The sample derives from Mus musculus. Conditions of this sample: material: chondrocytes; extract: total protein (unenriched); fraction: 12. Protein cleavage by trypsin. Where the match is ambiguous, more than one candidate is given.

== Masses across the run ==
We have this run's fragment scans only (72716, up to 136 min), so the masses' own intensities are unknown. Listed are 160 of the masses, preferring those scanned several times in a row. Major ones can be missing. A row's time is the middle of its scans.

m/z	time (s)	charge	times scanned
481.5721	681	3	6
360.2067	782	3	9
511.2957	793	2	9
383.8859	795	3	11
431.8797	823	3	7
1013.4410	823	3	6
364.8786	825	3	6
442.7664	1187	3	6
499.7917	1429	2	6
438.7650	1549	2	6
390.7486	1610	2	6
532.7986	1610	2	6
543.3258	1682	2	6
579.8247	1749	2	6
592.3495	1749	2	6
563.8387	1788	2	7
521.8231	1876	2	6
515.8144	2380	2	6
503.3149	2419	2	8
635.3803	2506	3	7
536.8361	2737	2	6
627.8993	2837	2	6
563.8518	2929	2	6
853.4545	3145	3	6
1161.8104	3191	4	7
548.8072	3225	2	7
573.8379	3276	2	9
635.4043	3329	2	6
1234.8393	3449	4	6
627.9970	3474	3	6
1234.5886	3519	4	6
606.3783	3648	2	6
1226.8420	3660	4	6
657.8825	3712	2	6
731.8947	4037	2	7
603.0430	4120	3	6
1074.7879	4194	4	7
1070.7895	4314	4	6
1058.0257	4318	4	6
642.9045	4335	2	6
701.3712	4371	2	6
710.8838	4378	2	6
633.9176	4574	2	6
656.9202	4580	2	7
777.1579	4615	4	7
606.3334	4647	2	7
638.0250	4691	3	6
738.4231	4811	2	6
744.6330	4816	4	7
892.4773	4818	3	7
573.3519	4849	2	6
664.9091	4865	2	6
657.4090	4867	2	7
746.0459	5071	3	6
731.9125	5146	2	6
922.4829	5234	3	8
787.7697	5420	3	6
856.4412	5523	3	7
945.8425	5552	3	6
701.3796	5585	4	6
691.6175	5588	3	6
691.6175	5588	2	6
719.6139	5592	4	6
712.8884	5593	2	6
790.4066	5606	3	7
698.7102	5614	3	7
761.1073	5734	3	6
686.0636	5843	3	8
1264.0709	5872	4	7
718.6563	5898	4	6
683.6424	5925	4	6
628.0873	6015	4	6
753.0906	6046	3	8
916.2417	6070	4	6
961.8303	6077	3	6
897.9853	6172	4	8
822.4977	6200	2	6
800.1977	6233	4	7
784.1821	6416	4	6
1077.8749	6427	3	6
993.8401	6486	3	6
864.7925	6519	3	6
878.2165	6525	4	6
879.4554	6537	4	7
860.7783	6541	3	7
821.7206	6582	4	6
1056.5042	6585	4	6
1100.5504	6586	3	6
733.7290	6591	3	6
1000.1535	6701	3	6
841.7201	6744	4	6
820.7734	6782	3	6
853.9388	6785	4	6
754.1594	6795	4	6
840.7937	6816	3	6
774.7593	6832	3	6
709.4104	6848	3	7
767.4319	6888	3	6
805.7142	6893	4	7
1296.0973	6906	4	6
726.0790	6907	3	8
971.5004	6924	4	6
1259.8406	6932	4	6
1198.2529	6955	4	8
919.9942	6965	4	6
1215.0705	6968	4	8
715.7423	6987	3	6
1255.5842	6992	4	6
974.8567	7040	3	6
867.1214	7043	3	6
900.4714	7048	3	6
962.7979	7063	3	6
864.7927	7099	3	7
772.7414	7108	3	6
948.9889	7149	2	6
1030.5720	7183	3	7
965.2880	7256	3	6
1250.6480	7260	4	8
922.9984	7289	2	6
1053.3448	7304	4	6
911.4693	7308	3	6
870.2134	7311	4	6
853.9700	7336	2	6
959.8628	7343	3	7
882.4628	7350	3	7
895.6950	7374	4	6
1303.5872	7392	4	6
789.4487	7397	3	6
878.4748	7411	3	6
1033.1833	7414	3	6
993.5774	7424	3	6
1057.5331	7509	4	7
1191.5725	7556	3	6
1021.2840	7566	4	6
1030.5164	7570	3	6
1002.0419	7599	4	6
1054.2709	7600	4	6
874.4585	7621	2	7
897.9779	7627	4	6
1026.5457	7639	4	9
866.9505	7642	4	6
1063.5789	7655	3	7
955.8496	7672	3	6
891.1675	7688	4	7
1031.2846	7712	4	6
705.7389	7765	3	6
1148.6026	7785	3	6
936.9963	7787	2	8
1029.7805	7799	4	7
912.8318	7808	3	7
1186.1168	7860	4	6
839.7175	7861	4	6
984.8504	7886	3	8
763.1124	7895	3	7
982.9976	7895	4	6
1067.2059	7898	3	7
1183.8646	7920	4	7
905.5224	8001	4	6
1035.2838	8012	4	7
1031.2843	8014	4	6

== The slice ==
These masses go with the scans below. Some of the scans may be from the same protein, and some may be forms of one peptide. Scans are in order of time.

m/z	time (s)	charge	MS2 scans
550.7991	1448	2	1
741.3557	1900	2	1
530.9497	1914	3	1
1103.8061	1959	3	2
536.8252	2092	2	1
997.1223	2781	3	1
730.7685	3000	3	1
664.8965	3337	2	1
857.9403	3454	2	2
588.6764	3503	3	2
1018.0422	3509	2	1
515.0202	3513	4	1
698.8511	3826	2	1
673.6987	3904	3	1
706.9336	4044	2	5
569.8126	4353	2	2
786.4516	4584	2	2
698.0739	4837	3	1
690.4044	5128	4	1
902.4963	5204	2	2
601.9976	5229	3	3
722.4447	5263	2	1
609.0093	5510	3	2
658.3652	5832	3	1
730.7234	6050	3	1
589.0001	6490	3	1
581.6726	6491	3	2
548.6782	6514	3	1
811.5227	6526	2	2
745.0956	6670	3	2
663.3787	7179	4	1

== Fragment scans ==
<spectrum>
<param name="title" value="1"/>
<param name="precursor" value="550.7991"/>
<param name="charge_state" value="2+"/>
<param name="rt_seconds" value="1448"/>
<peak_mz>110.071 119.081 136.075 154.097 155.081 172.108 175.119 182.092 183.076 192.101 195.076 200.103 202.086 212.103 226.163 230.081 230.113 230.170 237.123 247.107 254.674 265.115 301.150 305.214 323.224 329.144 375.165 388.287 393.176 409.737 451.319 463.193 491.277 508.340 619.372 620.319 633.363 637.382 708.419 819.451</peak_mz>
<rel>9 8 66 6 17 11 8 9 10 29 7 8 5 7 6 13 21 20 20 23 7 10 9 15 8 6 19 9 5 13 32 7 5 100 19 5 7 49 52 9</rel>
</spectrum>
Peak assignments:
451.319 → y1 +K[+304.2071]
508.340 → y2 +G
637.382 → y3 +E
708.419 → y4 +A
265.115 → b2 +YT
393.176 → b3 +Q
619.372 → y3-H2O
819.451 → y5-NH3
409.737 → y5-H2O²⁺
247.107 → b2-H2O
375.165 → b3-H2O
237.123 → a2
172.108 → internal QA-CO
200.103 → internal QA
212.103 → internal TQ-H2O
230.113 → internal TQ
301.150 → internal TQA
329.144 → internal QAE
136.075 → imm(Y)
305.214 → tag ion
Possible identities: {"YTQAEGK[+304.2071]": "almost certain, 98%"}

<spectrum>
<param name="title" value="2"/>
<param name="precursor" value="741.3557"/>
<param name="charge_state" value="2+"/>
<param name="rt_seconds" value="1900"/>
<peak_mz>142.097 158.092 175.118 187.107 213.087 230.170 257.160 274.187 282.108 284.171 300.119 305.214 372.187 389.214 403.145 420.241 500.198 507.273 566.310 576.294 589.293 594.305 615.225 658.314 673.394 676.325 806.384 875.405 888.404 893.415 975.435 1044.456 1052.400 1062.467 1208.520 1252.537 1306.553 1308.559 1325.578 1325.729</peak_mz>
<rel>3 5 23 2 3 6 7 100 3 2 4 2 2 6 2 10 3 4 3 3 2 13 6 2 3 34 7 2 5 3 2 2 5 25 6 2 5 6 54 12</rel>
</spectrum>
Peak assignments:
175.118 → y1 +R
274.187 → y2 +V
389.214 → y3 +D
589.293 → y5 +AE
676.325 → y6 +S
888.404 → y8 +PD
975.435 → y9 +S
1062.467 → y10 +S
420.241 → b1 +[+304.2071]-D
507.273 → b2 +S
594.305 → b3 +S
806.384 → b5 +PD
893.415 → b6 +S
1208.520 → b9 +AED
158.092 → y1-NH3
257.160 → y2-NH3
372.187 → y3-NH3
658.314 → y6-H2O
1044.456 → y10-H2O
576.294 → b3-H2O
875.405 → b6-H2O
566.310 → a3
213.087 → internal PD
282.108 → internal SPD-H2O
300.119 → internal SPD
403.145 → internal DSAE
500.198 → internal PDSAE
615.225 → internal PDSAED
305.214 → tag ion
Possible identities: {"[+304.2071]-DSSPDSAEDVR": "almost certain, 99%"}

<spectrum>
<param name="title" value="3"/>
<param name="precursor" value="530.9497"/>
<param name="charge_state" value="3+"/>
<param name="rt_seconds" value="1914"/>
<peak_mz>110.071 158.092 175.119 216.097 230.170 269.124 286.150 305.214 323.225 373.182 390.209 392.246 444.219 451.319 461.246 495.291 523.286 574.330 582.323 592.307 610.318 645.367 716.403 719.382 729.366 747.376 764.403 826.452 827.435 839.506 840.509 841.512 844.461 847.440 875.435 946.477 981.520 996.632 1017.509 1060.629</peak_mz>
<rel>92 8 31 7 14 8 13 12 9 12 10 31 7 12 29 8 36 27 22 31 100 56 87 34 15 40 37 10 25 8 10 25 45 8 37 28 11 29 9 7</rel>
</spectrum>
Peak assignments:
175.119 → y1 +R
390.209 → y3 +SQ
461.246 → y4 +A
574.330 → y5 +I
645.367 → y6 +A
716.403 → y7 +A
844.461 → y8 +Q
981.520 → y9 +H
392.246 → b1 +[+304.2071]-S
523.286 → b2 +M
610.318 → b3 +S
747.376 → b4 +H
875.435 → b5 +Q
946.477 → b6 +A
1017.509 → b7 +A
158.092 → y1-NH3
286.150 → y2-NH3
373.182 → y3-NH3
444.219 → y4-NH3
826.452 → y8-H2O
827.435 → y8-NH3
592.307 → b3-H2O
729.366 → b4-H2O
495.291 → a2
582.323 → a3
719.382 → a4
847.440 → a5
216.097 → internal SQ
110.071 → imm(H)
305.214 → tag ion
Possible identities: {"[+304.2071]-SMSHQAAIASQR": "almost certain, 99%"}

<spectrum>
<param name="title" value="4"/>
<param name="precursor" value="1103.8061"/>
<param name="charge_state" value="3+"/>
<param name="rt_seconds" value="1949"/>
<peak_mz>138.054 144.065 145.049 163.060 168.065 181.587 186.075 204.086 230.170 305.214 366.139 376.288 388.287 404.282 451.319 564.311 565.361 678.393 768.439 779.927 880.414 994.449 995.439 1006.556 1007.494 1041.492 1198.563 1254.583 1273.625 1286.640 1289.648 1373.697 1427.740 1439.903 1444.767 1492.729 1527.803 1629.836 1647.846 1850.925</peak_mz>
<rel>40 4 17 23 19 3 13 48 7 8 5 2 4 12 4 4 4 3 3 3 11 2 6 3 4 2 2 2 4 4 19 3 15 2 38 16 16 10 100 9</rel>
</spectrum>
Peak assignments:
451.319 → y1 +K[+304.2071]
565.361 → y2 +N
1041.492 → y6
404.282 → b1 +[+304.2071]-V
564.311 → b2 +C[+57.0215]
880.414 → b5 +SND
994.449 → b6 +N
376.288 → a1
138.054 → HexNAc fragment oxonium
144.065 → HexNAc fragment oxonium
168.065 → HexNAc-2H2O oxonium
186.075 → HexNAc-H2O oxonium
204.086 → HexNAc oxonium
366.139 → HexHexNAc oxonium
1444.767 → Y0
1647.846 → Y1
1850.925 → Y2
305.214 → tag ion
Possible identities: {"[+304.2071]-VC[+57.0215]SNDN[+1864.6342]K[+304.2071]": "highly likely, 90%"}

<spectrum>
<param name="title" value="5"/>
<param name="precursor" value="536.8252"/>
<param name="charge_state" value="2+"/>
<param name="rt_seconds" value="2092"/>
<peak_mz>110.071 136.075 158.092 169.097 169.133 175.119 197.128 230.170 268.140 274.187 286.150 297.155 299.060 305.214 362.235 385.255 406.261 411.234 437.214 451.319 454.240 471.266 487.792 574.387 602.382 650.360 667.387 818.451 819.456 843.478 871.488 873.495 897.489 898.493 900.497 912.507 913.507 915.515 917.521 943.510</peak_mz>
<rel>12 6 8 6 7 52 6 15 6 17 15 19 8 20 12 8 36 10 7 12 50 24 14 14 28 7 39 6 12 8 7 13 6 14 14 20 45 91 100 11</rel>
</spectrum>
Peak assignments:
175.119 → y1 +R
471.266 → y4 +PAQ
667.387 → y6 +PV
406.261 → b1 +[+304.2071]-T
602.382 → b3 +PV
158.092 → y1-NH3
286.150 → y2-NH3
454.240 → y4-NH3
650.360 → y6-NH3
574.387 → a3
297.155 → internal PAQ
305.214 → tag ion
Possible identities: {"[+304.2071]-TPVPAQR": "more likely than not, 80%"}

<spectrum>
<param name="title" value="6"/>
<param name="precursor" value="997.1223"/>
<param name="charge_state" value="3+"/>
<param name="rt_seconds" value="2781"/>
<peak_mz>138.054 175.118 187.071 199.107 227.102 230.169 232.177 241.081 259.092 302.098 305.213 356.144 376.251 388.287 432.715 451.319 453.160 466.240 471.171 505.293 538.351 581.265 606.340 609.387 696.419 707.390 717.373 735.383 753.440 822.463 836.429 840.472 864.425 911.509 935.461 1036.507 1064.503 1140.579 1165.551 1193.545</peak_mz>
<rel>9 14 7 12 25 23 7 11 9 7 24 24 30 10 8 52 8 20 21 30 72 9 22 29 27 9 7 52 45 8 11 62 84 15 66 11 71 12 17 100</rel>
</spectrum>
Peak assignments:
451.319 → y1 +K[+304.2071]
538.351 → y2 +S
609.387 → y3 +A
696.419 → y4 +S
753.440 → y5 +G
840.472 → y6 +S
911.509 → y7 +A
1140.579 → y9 +DN
376.251 → b1 +[+304.2071]-A
505.293 → b2 +E
606.340 → b3 +T
735.383 → b4 +E
864.425 → b5 +E
935.461 → b6 +A
1064.503 → b7 +E
1193.545 → b8 +E
822.463 → y6-H2O
717.373 → b4-H2O
707.390 → a4
836.429 → a5
1036.507 → a7
1165.551 → a8
187.071 → internal GE
199.107 → internal EP-CO
227.102 → internal EP
241.081 → internal EE-H2O
259.092 → internal EE
302.098 → internal EDG
356.144 → internal EEP
471.171 → internal PEED
305.213 → tag ion
Possible identities: {"[+304.2071]-AETEEAEEPEEDGEDNASGSASK[+304.2071]": "almost certain, 99%"}

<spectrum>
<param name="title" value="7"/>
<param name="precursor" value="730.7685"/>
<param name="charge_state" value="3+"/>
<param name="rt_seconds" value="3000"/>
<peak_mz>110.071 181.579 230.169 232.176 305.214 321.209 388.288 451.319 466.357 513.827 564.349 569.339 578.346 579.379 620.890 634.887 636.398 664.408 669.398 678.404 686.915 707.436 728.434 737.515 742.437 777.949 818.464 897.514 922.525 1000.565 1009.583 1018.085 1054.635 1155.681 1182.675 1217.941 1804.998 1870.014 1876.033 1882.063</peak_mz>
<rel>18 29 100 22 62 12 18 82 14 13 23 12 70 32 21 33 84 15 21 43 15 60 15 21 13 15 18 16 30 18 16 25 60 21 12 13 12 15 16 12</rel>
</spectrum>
Peak assignments:
451.319 → y1 +K[+304.2071]
579.379 → y2 +Q
636.398 → y3 +G
707.436 → y4 +A
922.525 → y6 +SQ
737.515 → b1 +[+304.2071]-K[+304.2071]
1054.635 → b4 +TSE
1155.681 → b5 +T
578.346 → b5²⁺
634.887 → b6²⁺ +L
678.404 → b7²⁺ +S
742.437 → b8²⁺ +Q
777.949 → b9²⁺ +A
818.464 → y5-NH3
569.339 → b5-H2O²⁺
669.398 → b7-H2O²⁺
305.214 → tag ion
Possible identities: {"[+304.2071]-K[+304.2071]TSETLSQAGQK[+304.2071]": "almost certain, 99%"}

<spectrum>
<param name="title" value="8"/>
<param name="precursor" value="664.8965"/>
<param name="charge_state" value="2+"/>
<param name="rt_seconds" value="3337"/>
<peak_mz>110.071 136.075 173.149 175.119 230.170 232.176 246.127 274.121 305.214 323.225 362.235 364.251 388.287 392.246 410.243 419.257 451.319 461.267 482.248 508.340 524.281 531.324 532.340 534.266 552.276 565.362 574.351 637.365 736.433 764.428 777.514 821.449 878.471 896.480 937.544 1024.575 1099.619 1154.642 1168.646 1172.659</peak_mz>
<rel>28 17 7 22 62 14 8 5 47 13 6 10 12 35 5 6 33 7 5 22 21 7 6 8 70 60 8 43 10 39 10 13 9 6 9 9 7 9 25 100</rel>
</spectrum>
Peak assignments:
451.319 → y1 +K[+304.2071]
508.340 → y2 +G
565.362 → y3 +G
777.514 → y5 +IV
937.544 → y6 +C[+57.0215]
392.246 → b1 +[+304.2071]-S
552.276 → b2 +C[+57.0215]
764.428 → b4 +IV
821.449 → b5 +G
878.471 → b6 +G
534.266 → b2-H2O
364.251 → a1
524.281 → a2
637.365 → a3
736.433 → a4
246.127 → internal C[+57.0215]I-CO
274.121 → internal C[+57.0215]I
305.214 → tag ion
Possible identities: {"[+304.2071]-SC[+57.0215]IVGGK[+304.2071]": "highly likely, 95%"}

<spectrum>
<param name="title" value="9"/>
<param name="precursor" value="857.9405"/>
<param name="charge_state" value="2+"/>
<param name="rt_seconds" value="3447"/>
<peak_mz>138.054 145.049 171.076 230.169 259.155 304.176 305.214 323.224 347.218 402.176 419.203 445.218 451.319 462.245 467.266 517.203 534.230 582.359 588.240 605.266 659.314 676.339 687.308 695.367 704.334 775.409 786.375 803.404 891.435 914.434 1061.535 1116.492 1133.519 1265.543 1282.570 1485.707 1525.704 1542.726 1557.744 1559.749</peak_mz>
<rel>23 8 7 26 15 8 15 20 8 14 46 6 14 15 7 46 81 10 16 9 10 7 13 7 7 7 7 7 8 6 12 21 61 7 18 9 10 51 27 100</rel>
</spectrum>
Peak assignments:
451.319 → y1 +K[+304.2071]
582.359 → y2 +M
304.176 → b2 +RF
419.203 → b3 +D
534.230 → b4 +D
605.266 → b5 +A
704.334 → b6 +V
803.404 → b7 +V
1133.519 → b10 +QSD
402.176 → b3-NH3
517.203 → b4-NH3
588.240 → b5-NH3
687.308 → b6-NH3
786.375 → b7-NH3
914.434 → b8-NH3
1116.492 → b10-NH3
676.339 → a6
775.409 → a7
305.214 → tag ion
Possible identities: {"RFDDAVVQSDMK[+304.2071]": "almost certain, 99%"}

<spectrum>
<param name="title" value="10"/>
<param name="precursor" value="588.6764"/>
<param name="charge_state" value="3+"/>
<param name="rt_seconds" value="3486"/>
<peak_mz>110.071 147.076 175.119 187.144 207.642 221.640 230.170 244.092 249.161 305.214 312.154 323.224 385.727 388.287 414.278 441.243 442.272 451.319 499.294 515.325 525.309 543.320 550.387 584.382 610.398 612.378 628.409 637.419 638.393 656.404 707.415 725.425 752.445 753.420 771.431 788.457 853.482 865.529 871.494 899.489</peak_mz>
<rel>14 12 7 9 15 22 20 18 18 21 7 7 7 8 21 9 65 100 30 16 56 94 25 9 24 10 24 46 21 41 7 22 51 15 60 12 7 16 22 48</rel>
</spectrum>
Peak assignments:
451.319 → y1 +K[+304.2071]
550.387 → y2 +V
637.419 → y3 +S
752.445 → y4 +D
865.529 → y5 +I
442.272 → b1 +[+304.2071]-H
221.640 → b1²⁺
543.320 → b2 +T
656.404 → b3 +L
771.431 → b4 +N[+0.9840]
899.489 → b5 +Q
525.309 → b2-H2O
638.393 → b3-H2O
753.420 → b4-H2O
441.243 → b5-H2O²⁺
414.278 → a1
515.325 → a2
628.409 → a3
871.494 → a5
244.092 → internal N[+0.9840]Q
110.071 → imm(H)
305.214 → tag ion
Possible identities: {"[+304.2071]-HTLN[+0.9840]QIDSVK[+304.2071]": "highly likely, 85%", "[+304.2071]-HTLNQ[+0.9840]IDSVK[+304.2071]": "less likely, 10%"}

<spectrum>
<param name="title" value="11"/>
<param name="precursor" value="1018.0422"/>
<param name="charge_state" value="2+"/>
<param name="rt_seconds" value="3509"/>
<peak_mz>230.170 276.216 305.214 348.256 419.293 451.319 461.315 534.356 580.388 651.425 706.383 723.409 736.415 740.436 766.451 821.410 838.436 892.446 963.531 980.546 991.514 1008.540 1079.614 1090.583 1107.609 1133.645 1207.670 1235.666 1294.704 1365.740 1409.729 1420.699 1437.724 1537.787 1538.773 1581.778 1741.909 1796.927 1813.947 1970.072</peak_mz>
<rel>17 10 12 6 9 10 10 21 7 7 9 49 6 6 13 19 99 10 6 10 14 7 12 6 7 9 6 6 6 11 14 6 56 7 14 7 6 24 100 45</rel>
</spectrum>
Peak assignments:
451.319 → y1 +K[+304.2071]
461.315 → b1 +[+304.2071]-R
723.409 → b3 +FD
838.436 → b4 +D
1008.540 → b6 +AV
1107.609 → b7 +V
1235.666 → b8 +Q
1437.724 → b10 +SD
534.356 → y2-CH4SO
736.415 → y4-CH4SO
1133.645 → y8-CH4SO
706.383 → b3-NH3
821.410 → b4-NH3
892.446 → b5-NH3
991.514 → b6-NH3
1090.583 → b7-NH3
1420.699 → b10-NH3
580.388 → a2
980.546 → a6
1079.614 → a7
1207.670 → a8
1409.729 → a10
305.214 → tag ion
Possible identities: {"[+304.2071]-RFDDAVVQSDM[+15.9949]K[+304.2071]": "almost certain, 99%"}

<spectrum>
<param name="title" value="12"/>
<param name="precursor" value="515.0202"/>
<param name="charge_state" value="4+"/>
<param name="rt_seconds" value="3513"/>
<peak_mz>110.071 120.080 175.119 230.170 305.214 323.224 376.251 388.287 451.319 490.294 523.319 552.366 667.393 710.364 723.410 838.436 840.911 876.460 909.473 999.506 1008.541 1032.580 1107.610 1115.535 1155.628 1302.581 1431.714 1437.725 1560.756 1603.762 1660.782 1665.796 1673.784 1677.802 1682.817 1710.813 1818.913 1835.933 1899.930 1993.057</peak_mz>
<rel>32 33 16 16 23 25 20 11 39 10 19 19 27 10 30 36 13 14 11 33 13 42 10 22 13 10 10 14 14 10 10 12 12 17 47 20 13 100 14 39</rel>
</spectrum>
Relative to scan 11, the neutral mass is about 21.98 Da heavier. Shared peaks include that scan's b3, b4, b6, b7 and y1.
Peak assignments:
451.319 → y1 +K[+304.2071]
723.410 → b3 +[+304.2071]-RFD
838.436 → b4 +D
909.473 → b5 +A
1008.541 → b6 +V
1107.610 → b7 +V
1155.628 → y8-CH4SO
120.080 → imm(F)
305.214 → tag ion
Possible identities: {"[+304.2071]-RFDDAVVQSDM[+15.9949]K[+304.2071], carrying a sodium ion in place of a proton (+21.982 Da) at an undetermined site": "highly likely, 90%"}

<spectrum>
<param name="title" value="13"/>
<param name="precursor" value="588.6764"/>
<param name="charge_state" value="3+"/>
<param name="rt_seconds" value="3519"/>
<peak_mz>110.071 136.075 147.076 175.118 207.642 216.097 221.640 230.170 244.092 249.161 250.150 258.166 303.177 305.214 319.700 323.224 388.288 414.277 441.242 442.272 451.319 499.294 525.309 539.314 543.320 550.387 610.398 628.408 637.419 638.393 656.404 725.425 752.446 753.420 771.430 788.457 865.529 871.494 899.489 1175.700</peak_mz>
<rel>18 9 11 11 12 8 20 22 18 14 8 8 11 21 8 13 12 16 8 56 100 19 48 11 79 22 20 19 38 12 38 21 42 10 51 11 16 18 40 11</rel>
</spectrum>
The same precursor as scan 10. Shared peaks include that scan's b3, b4, b5, y1, y2, y3, y4 and y5.
Peak assignments:
451.319 → y1 +K[+304.2071]
550.387 → y2 +V
637.419 → y3 +S
752.446 → y4 +D
865.529 → y5 +I
442.272 → b1 +[+304.2071]-H
221.640 → b1²⁺
543.320 → b2 +T
656.404 → b3 +L
771.430 → b4 +N[+0.9840]
899.489 → b5 +Q
525.309 → b2-H2O
638.393 → b3-H2O
319.700 → b3-H2O²⁺
753.420 → b4-H2O
441.242 → b5-H2O²⁺
414.277 → a1
628.408 → a3
871.494 → a5
216.097 → internal N[+0.9840]Q-CO
244.092 → internal N[+0.9840]Q
110.071 → imm(H)
305.214 → tag ion
Possible identities: {"[+304.2071]-HTLN[+0.9840]QIDSVK[+304.2071]": "almost certain, 98%"}

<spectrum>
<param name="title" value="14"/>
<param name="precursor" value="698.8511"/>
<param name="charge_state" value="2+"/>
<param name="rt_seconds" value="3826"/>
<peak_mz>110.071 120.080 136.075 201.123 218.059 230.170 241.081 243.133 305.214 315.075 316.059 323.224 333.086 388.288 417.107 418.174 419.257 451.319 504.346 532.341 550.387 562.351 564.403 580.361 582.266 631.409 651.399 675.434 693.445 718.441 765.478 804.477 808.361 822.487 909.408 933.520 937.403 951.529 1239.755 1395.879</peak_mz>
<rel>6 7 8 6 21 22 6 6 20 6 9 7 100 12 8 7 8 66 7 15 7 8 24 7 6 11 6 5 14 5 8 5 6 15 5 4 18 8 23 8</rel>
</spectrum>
Peak assignments:
451.319 → y1 +K[+304.2071]
564.403 → y2 +L
693.445 → y3 +E
822.487 → y4 +E
951.529 → y5 +E
218.059 → b2 +C[+57.0215]G
333.086 → b3 +D
675.434 → y3-H2O
804.477 → y4-H2O
933.520 → y5-H2O
315.075 → b3-H2O
243.133 → internal LE
305.214 → tag ion
Possible identities: {"C[+57.0215]GDLEEELK[+304.2071]": "almost certain, 99%"}

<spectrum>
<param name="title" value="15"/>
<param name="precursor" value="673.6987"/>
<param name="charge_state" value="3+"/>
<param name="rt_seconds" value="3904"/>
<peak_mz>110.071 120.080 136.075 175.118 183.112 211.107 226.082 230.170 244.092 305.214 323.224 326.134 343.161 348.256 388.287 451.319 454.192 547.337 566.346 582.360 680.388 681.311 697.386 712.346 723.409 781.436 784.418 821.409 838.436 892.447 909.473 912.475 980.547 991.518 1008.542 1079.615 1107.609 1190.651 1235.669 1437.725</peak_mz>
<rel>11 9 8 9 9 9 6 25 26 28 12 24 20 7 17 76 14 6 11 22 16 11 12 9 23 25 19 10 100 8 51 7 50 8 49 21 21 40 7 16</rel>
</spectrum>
Against scan 9, the neutral mass is about 304.21 Da heavier. Recurring here: scan 9's y1 and y2. Moved by the same mass: scan 9's b3 to 723.409, b4 to 838.436, b5 to 909.473, b6 to 1008.542, b7 to 1107.609.
Peak assignments:
451.319 → y1 +K[+304.2071]
582.360 → y2 +M
697.386 → y3 +D
784.418 → y4 +S
912.475 → y5 +Q
723.409 → b3 +[+304.2071]-RFD
838.436 → b4 +D
909.473 → b5 +A
1008.542 → b6 +V
1107.609 → b7 +V
1235.669 → b8 +Q
1437.725 → b10 +SD
821.409 → b4-NH3
892.447 → b5-NH3
991.518 → b6-NH3
980.547 → a6
1079.615 → a7
120.080 → imm(F)
305.214 → tag ion
Possible identities: {"[+304.2071]-RFDDAVVQSDMK[+304.2071]": "almost certain, 99%"}

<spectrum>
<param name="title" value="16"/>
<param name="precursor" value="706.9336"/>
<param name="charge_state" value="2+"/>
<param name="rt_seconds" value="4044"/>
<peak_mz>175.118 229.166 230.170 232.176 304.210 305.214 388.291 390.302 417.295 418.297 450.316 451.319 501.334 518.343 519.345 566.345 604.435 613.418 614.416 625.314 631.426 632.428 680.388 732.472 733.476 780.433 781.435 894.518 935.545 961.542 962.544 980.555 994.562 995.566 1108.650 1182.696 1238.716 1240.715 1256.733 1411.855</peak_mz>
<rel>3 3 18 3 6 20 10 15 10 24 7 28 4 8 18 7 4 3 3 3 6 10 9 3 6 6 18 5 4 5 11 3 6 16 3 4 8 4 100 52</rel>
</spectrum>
Peak assignments:
451.319 → y1 +K[+304.2071]
566.345 → y2 +D
680.388 → y3 +N
781.435 → y4 +T
894.518 → y5 +I
995.566 → y6 +T
418.297 → b1 +[+304.2071]-I
519.345 → b2 +T
632.428 → b3 +I
733.476 → b4 +T
962.544 → b6 +ND
501.334 → b2-H2O
614.416 → b3-H2O
390.302 → a1
604.435 → a3
305.214 → tag ion
Possible identities: {"[+304.2071]-ITITNDK[+304.2071]": "almost certain, 99%"}

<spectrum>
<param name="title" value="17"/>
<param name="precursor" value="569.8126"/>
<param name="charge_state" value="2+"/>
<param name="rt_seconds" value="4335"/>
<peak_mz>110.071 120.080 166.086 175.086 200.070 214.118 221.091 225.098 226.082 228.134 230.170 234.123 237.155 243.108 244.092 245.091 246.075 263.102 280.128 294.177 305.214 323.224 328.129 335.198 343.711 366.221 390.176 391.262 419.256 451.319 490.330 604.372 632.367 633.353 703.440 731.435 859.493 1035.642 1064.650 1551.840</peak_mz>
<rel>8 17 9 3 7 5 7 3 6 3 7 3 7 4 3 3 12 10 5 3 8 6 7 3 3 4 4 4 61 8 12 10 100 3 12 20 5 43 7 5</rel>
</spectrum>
Peak assignments: none
Possible identities: not identified

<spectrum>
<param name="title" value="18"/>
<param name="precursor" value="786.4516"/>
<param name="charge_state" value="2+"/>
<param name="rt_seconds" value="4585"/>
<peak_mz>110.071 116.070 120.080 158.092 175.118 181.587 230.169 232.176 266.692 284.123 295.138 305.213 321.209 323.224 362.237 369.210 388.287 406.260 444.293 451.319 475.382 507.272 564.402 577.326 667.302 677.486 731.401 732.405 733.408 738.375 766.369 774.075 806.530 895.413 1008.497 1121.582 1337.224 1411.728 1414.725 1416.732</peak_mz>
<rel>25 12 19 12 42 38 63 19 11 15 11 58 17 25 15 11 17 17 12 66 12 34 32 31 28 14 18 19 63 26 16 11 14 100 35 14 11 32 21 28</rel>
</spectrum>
Peak assignments:
451.319 → y1 +K[+304.2071]
564.402 → y2 +L
677.486 → y3 +I
806.530 → y4 +E
507.272 → b2 +[+304.2071]-SD
667.302 → b3 +C[+57.0215]
766.369 → b4 +V
895.413 → b5 +E
1008.497 → b6 +I
1121.582 → b7 +L
444.293 → y5-H2O²⁺
738.375 → a4
305.213 → tag ion
Possible identities: {"[+304.2071]-SDC[+57.0215]VEILK[+304.2071]": "almost certain, 99%"}

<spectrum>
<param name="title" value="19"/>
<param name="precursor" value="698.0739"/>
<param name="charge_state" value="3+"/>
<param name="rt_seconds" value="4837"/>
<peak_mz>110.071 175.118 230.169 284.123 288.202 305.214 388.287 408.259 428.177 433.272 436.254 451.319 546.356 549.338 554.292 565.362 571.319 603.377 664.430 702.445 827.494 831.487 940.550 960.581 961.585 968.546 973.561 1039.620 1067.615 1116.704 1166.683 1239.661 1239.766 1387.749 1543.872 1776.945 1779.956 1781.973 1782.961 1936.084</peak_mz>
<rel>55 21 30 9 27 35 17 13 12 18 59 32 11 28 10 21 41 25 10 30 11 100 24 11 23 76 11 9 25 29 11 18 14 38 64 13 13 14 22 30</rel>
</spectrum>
Peak assignments:
175.118 → y1 +R
288.202 → y2 +L
571.319 → y5 +PGE
1116.704 → y7 +LK[+304.2071]
1543.872 → y11
436.254 → b1 +[+304.2071]-M
549.338 → b2 +I
554.292 → y5-NH3
408.259 → a1
284.123 → internal PGE
428.177 → internal PTND
973.561 → internal PTNDLK[+304.2071]
305.214 → tag ion
Possible identities: {"[+304.2071]-MIPTNDLK[+304.2071]PGELR": "almost certain, 99%"}

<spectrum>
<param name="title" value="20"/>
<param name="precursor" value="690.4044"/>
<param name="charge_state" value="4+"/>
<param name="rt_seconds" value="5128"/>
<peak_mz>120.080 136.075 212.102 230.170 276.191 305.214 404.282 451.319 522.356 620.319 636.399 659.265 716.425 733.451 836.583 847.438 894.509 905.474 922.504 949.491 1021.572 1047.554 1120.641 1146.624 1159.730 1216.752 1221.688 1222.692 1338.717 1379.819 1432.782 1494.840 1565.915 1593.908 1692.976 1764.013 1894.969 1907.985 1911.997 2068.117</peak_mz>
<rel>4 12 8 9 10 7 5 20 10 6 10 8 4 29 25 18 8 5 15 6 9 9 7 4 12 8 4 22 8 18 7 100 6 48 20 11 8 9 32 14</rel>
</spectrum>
Peak assignments:
451.319 → y1 +K[+304.2071]
522.356 → y2 +A
636.399 → y3 +N
733.451 → y4 +P
404.282 → b1 +[+304.2071]-V
836.583 → b2 +K[+304.2071]
1159.730 → b5 +PPE
1216.752 → b6 +G
1379.819 → b7 +Y
1494.840 → b8 +D
1593.908 → b9 +V
1692.976 → b10 +V
1764.013 → b11 +A
716.425 → y4-NH3
1565.915 → a9
212.102 → internal PN
659.265 → internal PPEGYD
136.075 → imm(Y)
305.214 → tag ion
Possible identities: {"[+304.2071]-VK[+304.2071]PPEGYDVVAVYPNAK[+304.2071]": "almost certain, 99%"}
Further peaks fit a co-eluting peptide: [+304.2071]-RGFQEVVTPNIFNSR [z=3] - y7 847.438, b5 922.504, b6 1021.572, y9 1047.554, b7 1120.641, y10 1146.624, b8 1221.688, b10 1432.782

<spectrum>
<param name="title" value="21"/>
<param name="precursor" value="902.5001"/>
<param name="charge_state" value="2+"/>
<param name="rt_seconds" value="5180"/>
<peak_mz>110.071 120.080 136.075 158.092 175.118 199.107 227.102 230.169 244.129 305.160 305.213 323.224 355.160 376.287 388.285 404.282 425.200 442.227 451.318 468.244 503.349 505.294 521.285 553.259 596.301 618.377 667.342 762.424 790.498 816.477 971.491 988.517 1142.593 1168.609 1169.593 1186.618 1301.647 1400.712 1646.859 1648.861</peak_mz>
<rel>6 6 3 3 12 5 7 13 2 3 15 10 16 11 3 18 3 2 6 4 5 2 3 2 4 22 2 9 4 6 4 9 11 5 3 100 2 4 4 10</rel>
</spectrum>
Peak assignments:
175.118 → y1 +R
521.285 → y4 +QAF
762.424 → y6 +QL
988.517 → y8 +PE
1186.618 → y10 +PT
1301.647 → y11 +D
1400.712 → y12 +V
404.282 → b1 +[+304.2071]-V
503.349 → b2 +V
618.377 → b3 +D
816.477 → b5 +PT
158.092 → y1-NH3
305.160 → y2-NH3
971.491 → y8-NH3
1168.609 → y10-H2O
1169.593 → y10-NH3
376.287 → a1
199.107 → internal PT
227.102 → internal PE
355.160 → internal PEQ
425.200 → internal PTPE
468.244 → internal PEQL
553.259 → internal PTPEQ
596.301 → internal PEQLQ
667.342 → internal PEQLQA
120.080 → imm(F)
305.213 → tag ion
Possible identities: {"[+304.2071]-VVDPTPEQLQAFR": "almost certain, 99%"}

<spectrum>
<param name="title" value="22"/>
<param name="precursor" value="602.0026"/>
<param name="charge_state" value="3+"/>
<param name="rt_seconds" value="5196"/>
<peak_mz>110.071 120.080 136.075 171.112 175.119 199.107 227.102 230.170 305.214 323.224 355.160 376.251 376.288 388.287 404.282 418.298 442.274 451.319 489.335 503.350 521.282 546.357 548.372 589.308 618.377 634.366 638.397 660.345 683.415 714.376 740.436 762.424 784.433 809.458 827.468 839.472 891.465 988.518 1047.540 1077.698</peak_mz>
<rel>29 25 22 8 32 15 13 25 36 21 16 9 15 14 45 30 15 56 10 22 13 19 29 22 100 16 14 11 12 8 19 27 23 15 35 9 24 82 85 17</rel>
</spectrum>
Same neutral mass as scan 21, at another charge and at about the same time. Shared peaks include scan 21's b1, b2, b3, y1, y4, y6 and y8.
Peak assignments:
175.119 → y1 +R
521.282 → y4 +QAF
634.366 → y5 +L
762.424 → y6 +Q
891.465 → y7 +E
988.518 → y8 +P
404.282 → b1 +[+304.2071]-V
503.350 → b2 +V
618.377 → b3 +D
376.288 → a1
355.160 → internal PEQ
120.080 → imm(F)
305.214 → tag ion
Possible identities: {"[+304.2071]-VVDPTPEQLQAFR": "almost certain, 99%"}

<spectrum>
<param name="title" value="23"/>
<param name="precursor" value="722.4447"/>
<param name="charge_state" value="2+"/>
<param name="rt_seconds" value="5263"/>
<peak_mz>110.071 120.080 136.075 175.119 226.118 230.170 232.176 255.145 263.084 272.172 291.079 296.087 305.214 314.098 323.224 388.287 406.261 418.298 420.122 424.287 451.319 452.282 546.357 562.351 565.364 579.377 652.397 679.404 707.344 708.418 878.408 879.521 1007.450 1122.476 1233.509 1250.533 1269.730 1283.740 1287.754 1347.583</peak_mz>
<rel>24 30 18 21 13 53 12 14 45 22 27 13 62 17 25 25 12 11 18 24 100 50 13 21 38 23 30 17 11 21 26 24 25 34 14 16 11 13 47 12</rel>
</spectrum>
Peak assignments:
451.319 → y1 +K[+304.2071]
679.404 → y3 +NN
452.282 → b1 +[+304.2071]-F
565.364 → b2 +L
652.397 → b3 +S
879.521 → b5 +LN
424.287 → a1
120.080 → imm(F)
305.214 → tag ion
Possible identities: {"[+304.2071]-FLSLNNK[+304.2071]": "almost certain, 98%"}

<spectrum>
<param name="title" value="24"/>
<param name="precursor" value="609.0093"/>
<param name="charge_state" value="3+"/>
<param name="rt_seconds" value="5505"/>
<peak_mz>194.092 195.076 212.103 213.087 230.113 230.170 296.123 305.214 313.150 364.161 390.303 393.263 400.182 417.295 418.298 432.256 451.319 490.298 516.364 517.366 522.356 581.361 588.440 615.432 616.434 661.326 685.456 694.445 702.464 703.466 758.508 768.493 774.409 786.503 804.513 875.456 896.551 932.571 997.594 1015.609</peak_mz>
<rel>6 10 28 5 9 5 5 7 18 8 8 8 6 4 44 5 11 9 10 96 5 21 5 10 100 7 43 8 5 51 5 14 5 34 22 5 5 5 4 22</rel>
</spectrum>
Peak assignments:
432.256 → y4
661.326 → y6 +ND
774.409 → y7 +L
875.456 → y8 +T
418.298 → b1 +[+304.2071]-L
581.361 → b2 +Y
694.445 → b3 +L
390.303 → a1
305.214 → tag ion
Possible identities: {"[+304.2071]-LYLQQTLNDTVGR": "almost certain, 99%"}

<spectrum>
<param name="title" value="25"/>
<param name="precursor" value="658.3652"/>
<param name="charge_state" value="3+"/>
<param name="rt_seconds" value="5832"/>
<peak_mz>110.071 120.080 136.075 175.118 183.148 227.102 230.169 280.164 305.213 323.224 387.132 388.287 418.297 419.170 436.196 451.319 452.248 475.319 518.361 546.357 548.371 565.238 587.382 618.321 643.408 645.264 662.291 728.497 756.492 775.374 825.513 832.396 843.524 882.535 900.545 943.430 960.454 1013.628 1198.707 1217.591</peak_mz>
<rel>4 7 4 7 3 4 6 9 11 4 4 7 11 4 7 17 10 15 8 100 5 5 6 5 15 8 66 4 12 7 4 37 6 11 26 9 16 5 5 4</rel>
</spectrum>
Peak assignments:
175.118 → y1 +R
436.196 → y3 +C[+57.0215]T
565.238 → y4 +E
662.291 → y5 +P
775.374 → y6 +L
832.396 → y7 +G
960.454 → y8 +Q
1217.591 → y11 +SGL
418.297 → b1 +[+304.2071]-L
475.319 → b2 +G
546.357 → b3 +A
643.408 → b4 +P
756.492 → b5 +L
843.524 → b6 +S
900.545 → b7 +G
1013.628 → b8 +L
1198.707 → b10 +QG
419.170 → y3-NH3
645.264 → y5-NH3
943.430 → y8-NH3
825.513 → b6-H2O
882.535 → b7-H2O
518.361 → a3
728.497 → a5
227.102 → internal PE
387.132 → internal PEC[+57.0215]
305.213 → tag ion
Possible identities: {"[+304.2071]-LGAPLSGLQGLPEC[+57.0215]TR": "almost certain, 99%"}

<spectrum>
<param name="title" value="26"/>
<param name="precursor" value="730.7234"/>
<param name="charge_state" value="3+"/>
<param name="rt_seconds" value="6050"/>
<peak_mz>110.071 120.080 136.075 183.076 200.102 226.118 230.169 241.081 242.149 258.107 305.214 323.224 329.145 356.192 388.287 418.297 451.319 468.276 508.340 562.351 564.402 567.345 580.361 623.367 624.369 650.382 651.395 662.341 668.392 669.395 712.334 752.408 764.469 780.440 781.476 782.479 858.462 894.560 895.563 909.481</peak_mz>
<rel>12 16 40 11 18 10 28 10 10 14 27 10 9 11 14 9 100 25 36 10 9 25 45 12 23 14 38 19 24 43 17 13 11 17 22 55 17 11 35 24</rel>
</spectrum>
Peak assignments:
451.319 → y1 +K[+304.2071]
580.361 → y2 +E
651.395 → y3 +A
780.440 → y4 +E
909.481 → y5 +E
200.102 → b2 +AQ
329.145 → b3 +E
562.351 → y2-H2O
183.076 → b2-NH3
356.192 → internal LQN
305.214 → tag ion
Possible identities: {"AQEQLATALQNLEEAEK[+304.2071]": "highly likely, 90%"}

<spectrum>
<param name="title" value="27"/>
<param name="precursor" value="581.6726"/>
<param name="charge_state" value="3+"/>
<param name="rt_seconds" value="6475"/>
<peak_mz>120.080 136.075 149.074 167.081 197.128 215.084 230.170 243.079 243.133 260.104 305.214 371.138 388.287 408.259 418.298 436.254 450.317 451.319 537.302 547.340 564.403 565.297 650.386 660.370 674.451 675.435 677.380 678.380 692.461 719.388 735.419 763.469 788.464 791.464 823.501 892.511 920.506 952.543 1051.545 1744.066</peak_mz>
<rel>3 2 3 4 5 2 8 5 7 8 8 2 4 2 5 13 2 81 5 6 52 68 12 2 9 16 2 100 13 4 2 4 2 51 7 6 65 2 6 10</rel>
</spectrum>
Peak assignments:
451.319 → y1 +K[+304.2071]
564.403 → y2 +L
692.461 → y3 +Q
823.501 → y4 +M
952.543 → y5 +E
436.254 → b1 +[+304.2071]-M
565.297 → b2 +E
678.380 → b3 +I
791.464 → b4 +L
920.506 → b5 +E
1051.545 → b6 +M
674.451 → y3-H2O
675.435 → y3-NH3
660.370 → b3-H2O
408.259 → a1
537.302 → a2
650.386 → a3
763.469 → a4
892.511 → a5
243.133 → internal EI
260.104 → internal MQ
305.214 → tag ion
Possible identities: {"[+304.2071]-MEILEMQLK[+304.2071]": "almost certain, 99%"}

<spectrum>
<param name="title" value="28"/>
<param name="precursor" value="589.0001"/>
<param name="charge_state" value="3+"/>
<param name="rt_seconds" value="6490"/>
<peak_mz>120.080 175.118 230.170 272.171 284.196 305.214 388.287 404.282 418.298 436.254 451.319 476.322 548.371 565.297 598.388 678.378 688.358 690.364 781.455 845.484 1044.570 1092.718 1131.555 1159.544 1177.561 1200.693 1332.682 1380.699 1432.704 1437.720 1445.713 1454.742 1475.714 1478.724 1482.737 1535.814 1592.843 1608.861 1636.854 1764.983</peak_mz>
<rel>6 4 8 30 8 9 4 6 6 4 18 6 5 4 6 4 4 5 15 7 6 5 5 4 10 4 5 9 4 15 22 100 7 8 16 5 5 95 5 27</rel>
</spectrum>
Peak assignments:
451.319 → y1 +K[+304.2071]
1200.693 → y7
436.254 → b1 +[+304.2071]-M
565.297 → b2 +E
678.378 → b3 +I
1764.983 → parent
305.214 → tag ion
Possible identities: {"[+304.2071]-MEILEMQLK[+304.2071] + a sodium ion in place of a proton (+21.982 Da) (site open)": "less likely, 35%"}

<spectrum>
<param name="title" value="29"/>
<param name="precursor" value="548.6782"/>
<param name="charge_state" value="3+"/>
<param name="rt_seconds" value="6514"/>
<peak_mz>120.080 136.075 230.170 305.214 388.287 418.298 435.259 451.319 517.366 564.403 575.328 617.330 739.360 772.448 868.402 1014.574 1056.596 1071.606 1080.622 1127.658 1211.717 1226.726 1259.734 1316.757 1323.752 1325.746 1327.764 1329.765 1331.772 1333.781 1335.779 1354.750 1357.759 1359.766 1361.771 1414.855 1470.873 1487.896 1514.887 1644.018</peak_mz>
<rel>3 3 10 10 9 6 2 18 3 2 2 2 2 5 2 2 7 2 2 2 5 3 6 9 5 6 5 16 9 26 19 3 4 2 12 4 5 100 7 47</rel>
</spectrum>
Peak assignments:
451.319 → y1 +K[+304.2071]
564.403 → y2 +L
772.448 → y4 +GE[+21.9819]
1014.574 → y6 +LE
1127.658 → y7 +I
1226.726 → y8 +V
418.298 → b1 +[+304.2071]-L
517.366 → b2 +V
1080.622 → b7
1644.018 → parent
305.214 → tag ion
Possible identities: {"[+304.2071]-LVILEGELK[+304.2071] and a sodium ion in place of a proton (+21.982 Da), position not fixed by the fragments": "about even, 40%"}

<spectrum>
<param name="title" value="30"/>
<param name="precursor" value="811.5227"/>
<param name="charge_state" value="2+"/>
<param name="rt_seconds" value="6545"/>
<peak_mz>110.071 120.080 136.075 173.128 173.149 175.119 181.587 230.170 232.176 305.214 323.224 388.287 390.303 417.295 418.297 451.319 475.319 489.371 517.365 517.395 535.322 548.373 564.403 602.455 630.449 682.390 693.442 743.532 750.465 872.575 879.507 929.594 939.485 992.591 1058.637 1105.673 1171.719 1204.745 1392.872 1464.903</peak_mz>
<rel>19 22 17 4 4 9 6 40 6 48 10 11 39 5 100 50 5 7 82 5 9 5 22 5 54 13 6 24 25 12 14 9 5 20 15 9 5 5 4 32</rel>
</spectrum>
Peak assignments:
451.319 → y1 +K[+304.2071]
564.403 → y2 +L
693.442 → y3 +E
750.465 → y4 +G
879.507 → y5 +E
992.591 → y6 +L
1105.673 → y7 +I
1204.745 → y8 +V
418.297 → b1 +[+304.2071]-L
517.365 → b2 +V
630.449 → b3 +I
743.532 → b4 +L
872.575 → b5 +E
929.594 → b6 +G
1058.637 → b7 +E
1171.719 → b8 +L
390.303 → a1
489.371 → a2
602.455 → a3
305.214 → tag ion
Possible identities: {"[+304.2071]-LVILEGELK[+304.2071]": "almost certain, 99%"}

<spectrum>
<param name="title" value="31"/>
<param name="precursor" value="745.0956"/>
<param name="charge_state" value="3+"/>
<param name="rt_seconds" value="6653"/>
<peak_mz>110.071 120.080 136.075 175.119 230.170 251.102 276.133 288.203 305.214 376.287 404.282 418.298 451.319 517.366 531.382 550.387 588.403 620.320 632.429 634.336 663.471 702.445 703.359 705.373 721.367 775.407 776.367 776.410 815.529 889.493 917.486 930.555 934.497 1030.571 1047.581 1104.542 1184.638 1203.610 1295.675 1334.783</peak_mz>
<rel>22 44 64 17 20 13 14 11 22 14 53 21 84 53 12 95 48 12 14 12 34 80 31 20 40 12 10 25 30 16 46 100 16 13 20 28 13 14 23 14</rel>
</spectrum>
Peak assignments:
451.319 → y1 +K[+304.2071]
550.387 → y2 +V
663.471 → y3 +I
404.282 → b1 +[+304.2071]-V
517.366 → b2 +I
588.403 → b3 +A
702.445 → b4 +N
815.529 → b5 +L
930.555 → b6 +D
1295.675 → b9 +YSD
376.287 → a1
251.102 → internal YS
276.133 → internal FQ
120.080 → imm(F)
136.075 → imm(Y)
305.214 → tag ion
Possible identities: {"[+304.2071]-VIANLDYSDFQIVK[+304.2071]": "almost certain, 99%"}
Further peaks fit a co-eluting peptide: [+304.2071]-EAEAAIYHLQLFEELR [z=3] - y1 175.119, y2 288.203, b3 634.336, b4 705.373, b5 776.410, b6 889.493, y7 934.497, y8 1047.581, y9 1184.638

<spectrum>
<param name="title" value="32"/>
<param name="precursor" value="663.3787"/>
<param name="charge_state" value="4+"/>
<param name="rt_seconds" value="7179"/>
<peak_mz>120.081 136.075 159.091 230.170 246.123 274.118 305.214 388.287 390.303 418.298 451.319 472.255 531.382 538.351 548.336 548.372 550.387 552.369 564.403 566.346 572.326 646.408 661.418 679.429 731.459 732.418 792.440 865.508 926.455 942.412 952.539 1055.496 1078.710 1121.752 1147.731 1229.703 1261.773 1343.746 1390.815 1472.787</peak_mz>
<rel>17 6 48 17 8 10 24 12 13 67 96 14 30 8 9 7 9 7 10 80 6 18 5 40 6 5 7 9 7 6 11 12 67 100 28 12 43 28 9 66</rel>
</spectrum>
Peak assignments:
451.319 → y1 +K[+304.2071]
566.346 → y2 +D
679.429 → y3 +L
865.508 → y4 +W
952.539 → y5 +S
418.298 → b1 +[+304.2071]-I
531.382 → b2 +L
646.408 → b3 +D
1078.710 → b4 +K[+304.2071]
1229.703 → b5 +C[+47.9847]
1343.746 → b6 +N
1472.787 → b7 +E
548.336 → y2-H2O
661.418 → y3-H2O
390.303 → a1
246.123 → internal SW-CO
274.118 → internal SW
159.091 → imm(W)
305.214 → tag ion
Possible identities: {"[+304.2071]-ILDK[+304.2071]C[+47.9847]NEIISWLDK[+304.2071]": "highly likely, 90%"}

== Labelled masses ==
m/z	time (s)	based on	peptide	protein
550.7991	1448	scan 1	YTQAEGK[+304.2071]	Acyp1
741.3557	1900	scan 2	[+304.2071]-DSSPDSAEDVR	AHSG of Bos taurus, a contaminant
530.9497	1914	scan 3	[+304.2071]-SMSHQAAIASQR	Vps26b
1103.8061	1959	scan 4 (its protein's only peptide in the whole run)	[+304.2071]-VC[+57.0215]SNDN[+1864.6342]K[+304.2071]	Sparc (rests on one peptide)
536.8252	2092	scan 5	[+304.2071]-TPVPAQR (uncertain)	Raf1, if the peptide is right
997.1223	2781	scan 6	[+304.2071]-AETEEAEEPEEDGEDNASGSASK[+304.2071]	Map1b
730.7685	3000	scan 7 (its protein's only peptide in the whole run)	[+304.2071]-K[+304.2071]TSETLSQAGQK[+304.2071]	Tpd52 (rests on one peptide)
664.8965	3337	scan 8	[+304.2071]-SC[+57.0215]IVGGK[+304.2071]	Reck
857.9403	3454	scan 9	RFDDAVVQSDMK[+304.2071]	Hspa8
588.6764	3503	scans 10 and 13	[+304.2071]-HTLN[+0.9840]QIDSVK[+304.2071]	AHSG of Bos taurus, a contaminant
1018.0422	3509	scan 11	[+304.2071]-RFDDAVVQSDM[+15.9949]K[+304.2071]	Hspa8
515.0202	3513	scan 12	[+304.2071]-RFDDAVVQSDM[+15.9949]K[+304.2071] with a sodium ion in place of a proton (+21.982 Da); the site is not settled	Hspa8
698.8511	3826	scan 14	C[+57.0215]GDLEEELK[+304.2071]	Tpm4 (or a close relative)
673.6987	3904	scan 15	[+304.2071]-RFDDAVVQSDMK[+304.2071]	Hspa8
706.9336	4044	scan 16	[+304.2071]-ITITNDK[+304.2071]	Hspa8 (or a close relative)
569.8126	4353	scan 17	unknown	-
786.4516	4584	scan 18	[+304.2071]-SDC[+57.0215]VEILK[+304.2071]	Reck
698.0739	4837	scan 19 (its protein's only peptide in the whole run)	[+304.2071]-MIPTNDLK[+304.2071]PGELR	Mtco2 (rests on one peptide)
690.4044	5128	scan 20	[+304.2071]-VK[+304.2071]PPEGYDVVAVYPNAK[+304.2071]	Pdlim4
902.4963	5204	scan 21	[+304.2071]-VVDPTPEQLQAFR	Raf1
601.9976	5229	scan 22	[+304.2071]-VVDPTPEQLQAFR	Raf1
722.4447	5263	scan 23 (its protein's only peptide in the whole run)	[+304.2071]-FLSLNNK[+304.2071]	Nol7 (rests on one peptide)
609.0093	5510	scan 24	[+304.2071]-LYLQQTLNDTVGR	Hif1an
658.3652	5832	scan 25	[+304.2071]-LGAPLSGLQGLPEC[+57.0215]TR	Pdlim4
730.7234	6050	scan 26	AQEQLATALQNLEEAEK[+304.2071]	Tpm4
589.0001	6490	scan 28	[+304.2071]-MEILEMQLK[+304.2071] and a sodium ion in place of a proton (+21.982 Da), position not fixed by the fragments (only a guess)	Tpm4, if the peptide is right
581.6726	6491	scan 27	[+304.2071]-MEILEMQLK[+304.2071]	Tpm4
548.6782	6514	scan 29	[+304.2071]-LVILEGELK[+304.2071] with a sodium ion in place of a proton (+21.982 Da); the site is not settled (only a guess)	Tpm4, if the peptide is right
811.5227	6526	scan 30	[+304.2071]-LVILEGELK[+304.2071]	Tpm4
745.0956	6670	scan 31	[+304.2071]-VIANLDYSDFQIVK[+304.2071]	Acyp1
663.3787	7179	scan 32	[+304.2071]-ILDK[+304.2071]C[+47.9847]NEIISWLDK[+304.2071]	Hspa8

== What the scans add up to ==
- Scans 1 and 31: 2 peptides of Acylphosphatase-1 (Acyp1, P56376). These scans cover residues 26-32 and 86-99 of its 99 residues.
- Scans 2, 10 and 13: 2 peptides of Alpha-2-HS-glycoprotein (AHSG, P12763, Bos taurus), a common contaminant. These scans cover residues 58-67 and 133-143 of its 359 residues.
- Scans 8 and 18: 2 peptides of Reversion-inducing cysteine-rich protein with Kazal motifs (Reck, Q9Z0J1). These scans cover residues 434-441 and 580-586 of its 971 residues.
- Scans 9, 11, 12, 15, 16 and 32: 3 peptides of Heat shock cognate 71 kDa protein (Hspa8, P63017). These scans cover residues 77-88, 501-507 and 570-583 of its 646 residues. 1 of the peptides could also come from a close relative.
- Scans 14, 26, 27 and 30: 4 peptides of Tropomyosin alpha-4 chain (Tpm4, Q6IRU2). These scans cover residues 66-82, 105-113, 133-141 and 154-162 of its 248 residues. 1 of the peptides could also come from a close relative. Scans 28 and 29 may belong here too.
- Scans 20 and 25: 2 peptides of PDZ and LIM domain protein 4 (Pdlim4, P70271). These scans cover residues 242-257 and 310-326 of its 330 residues.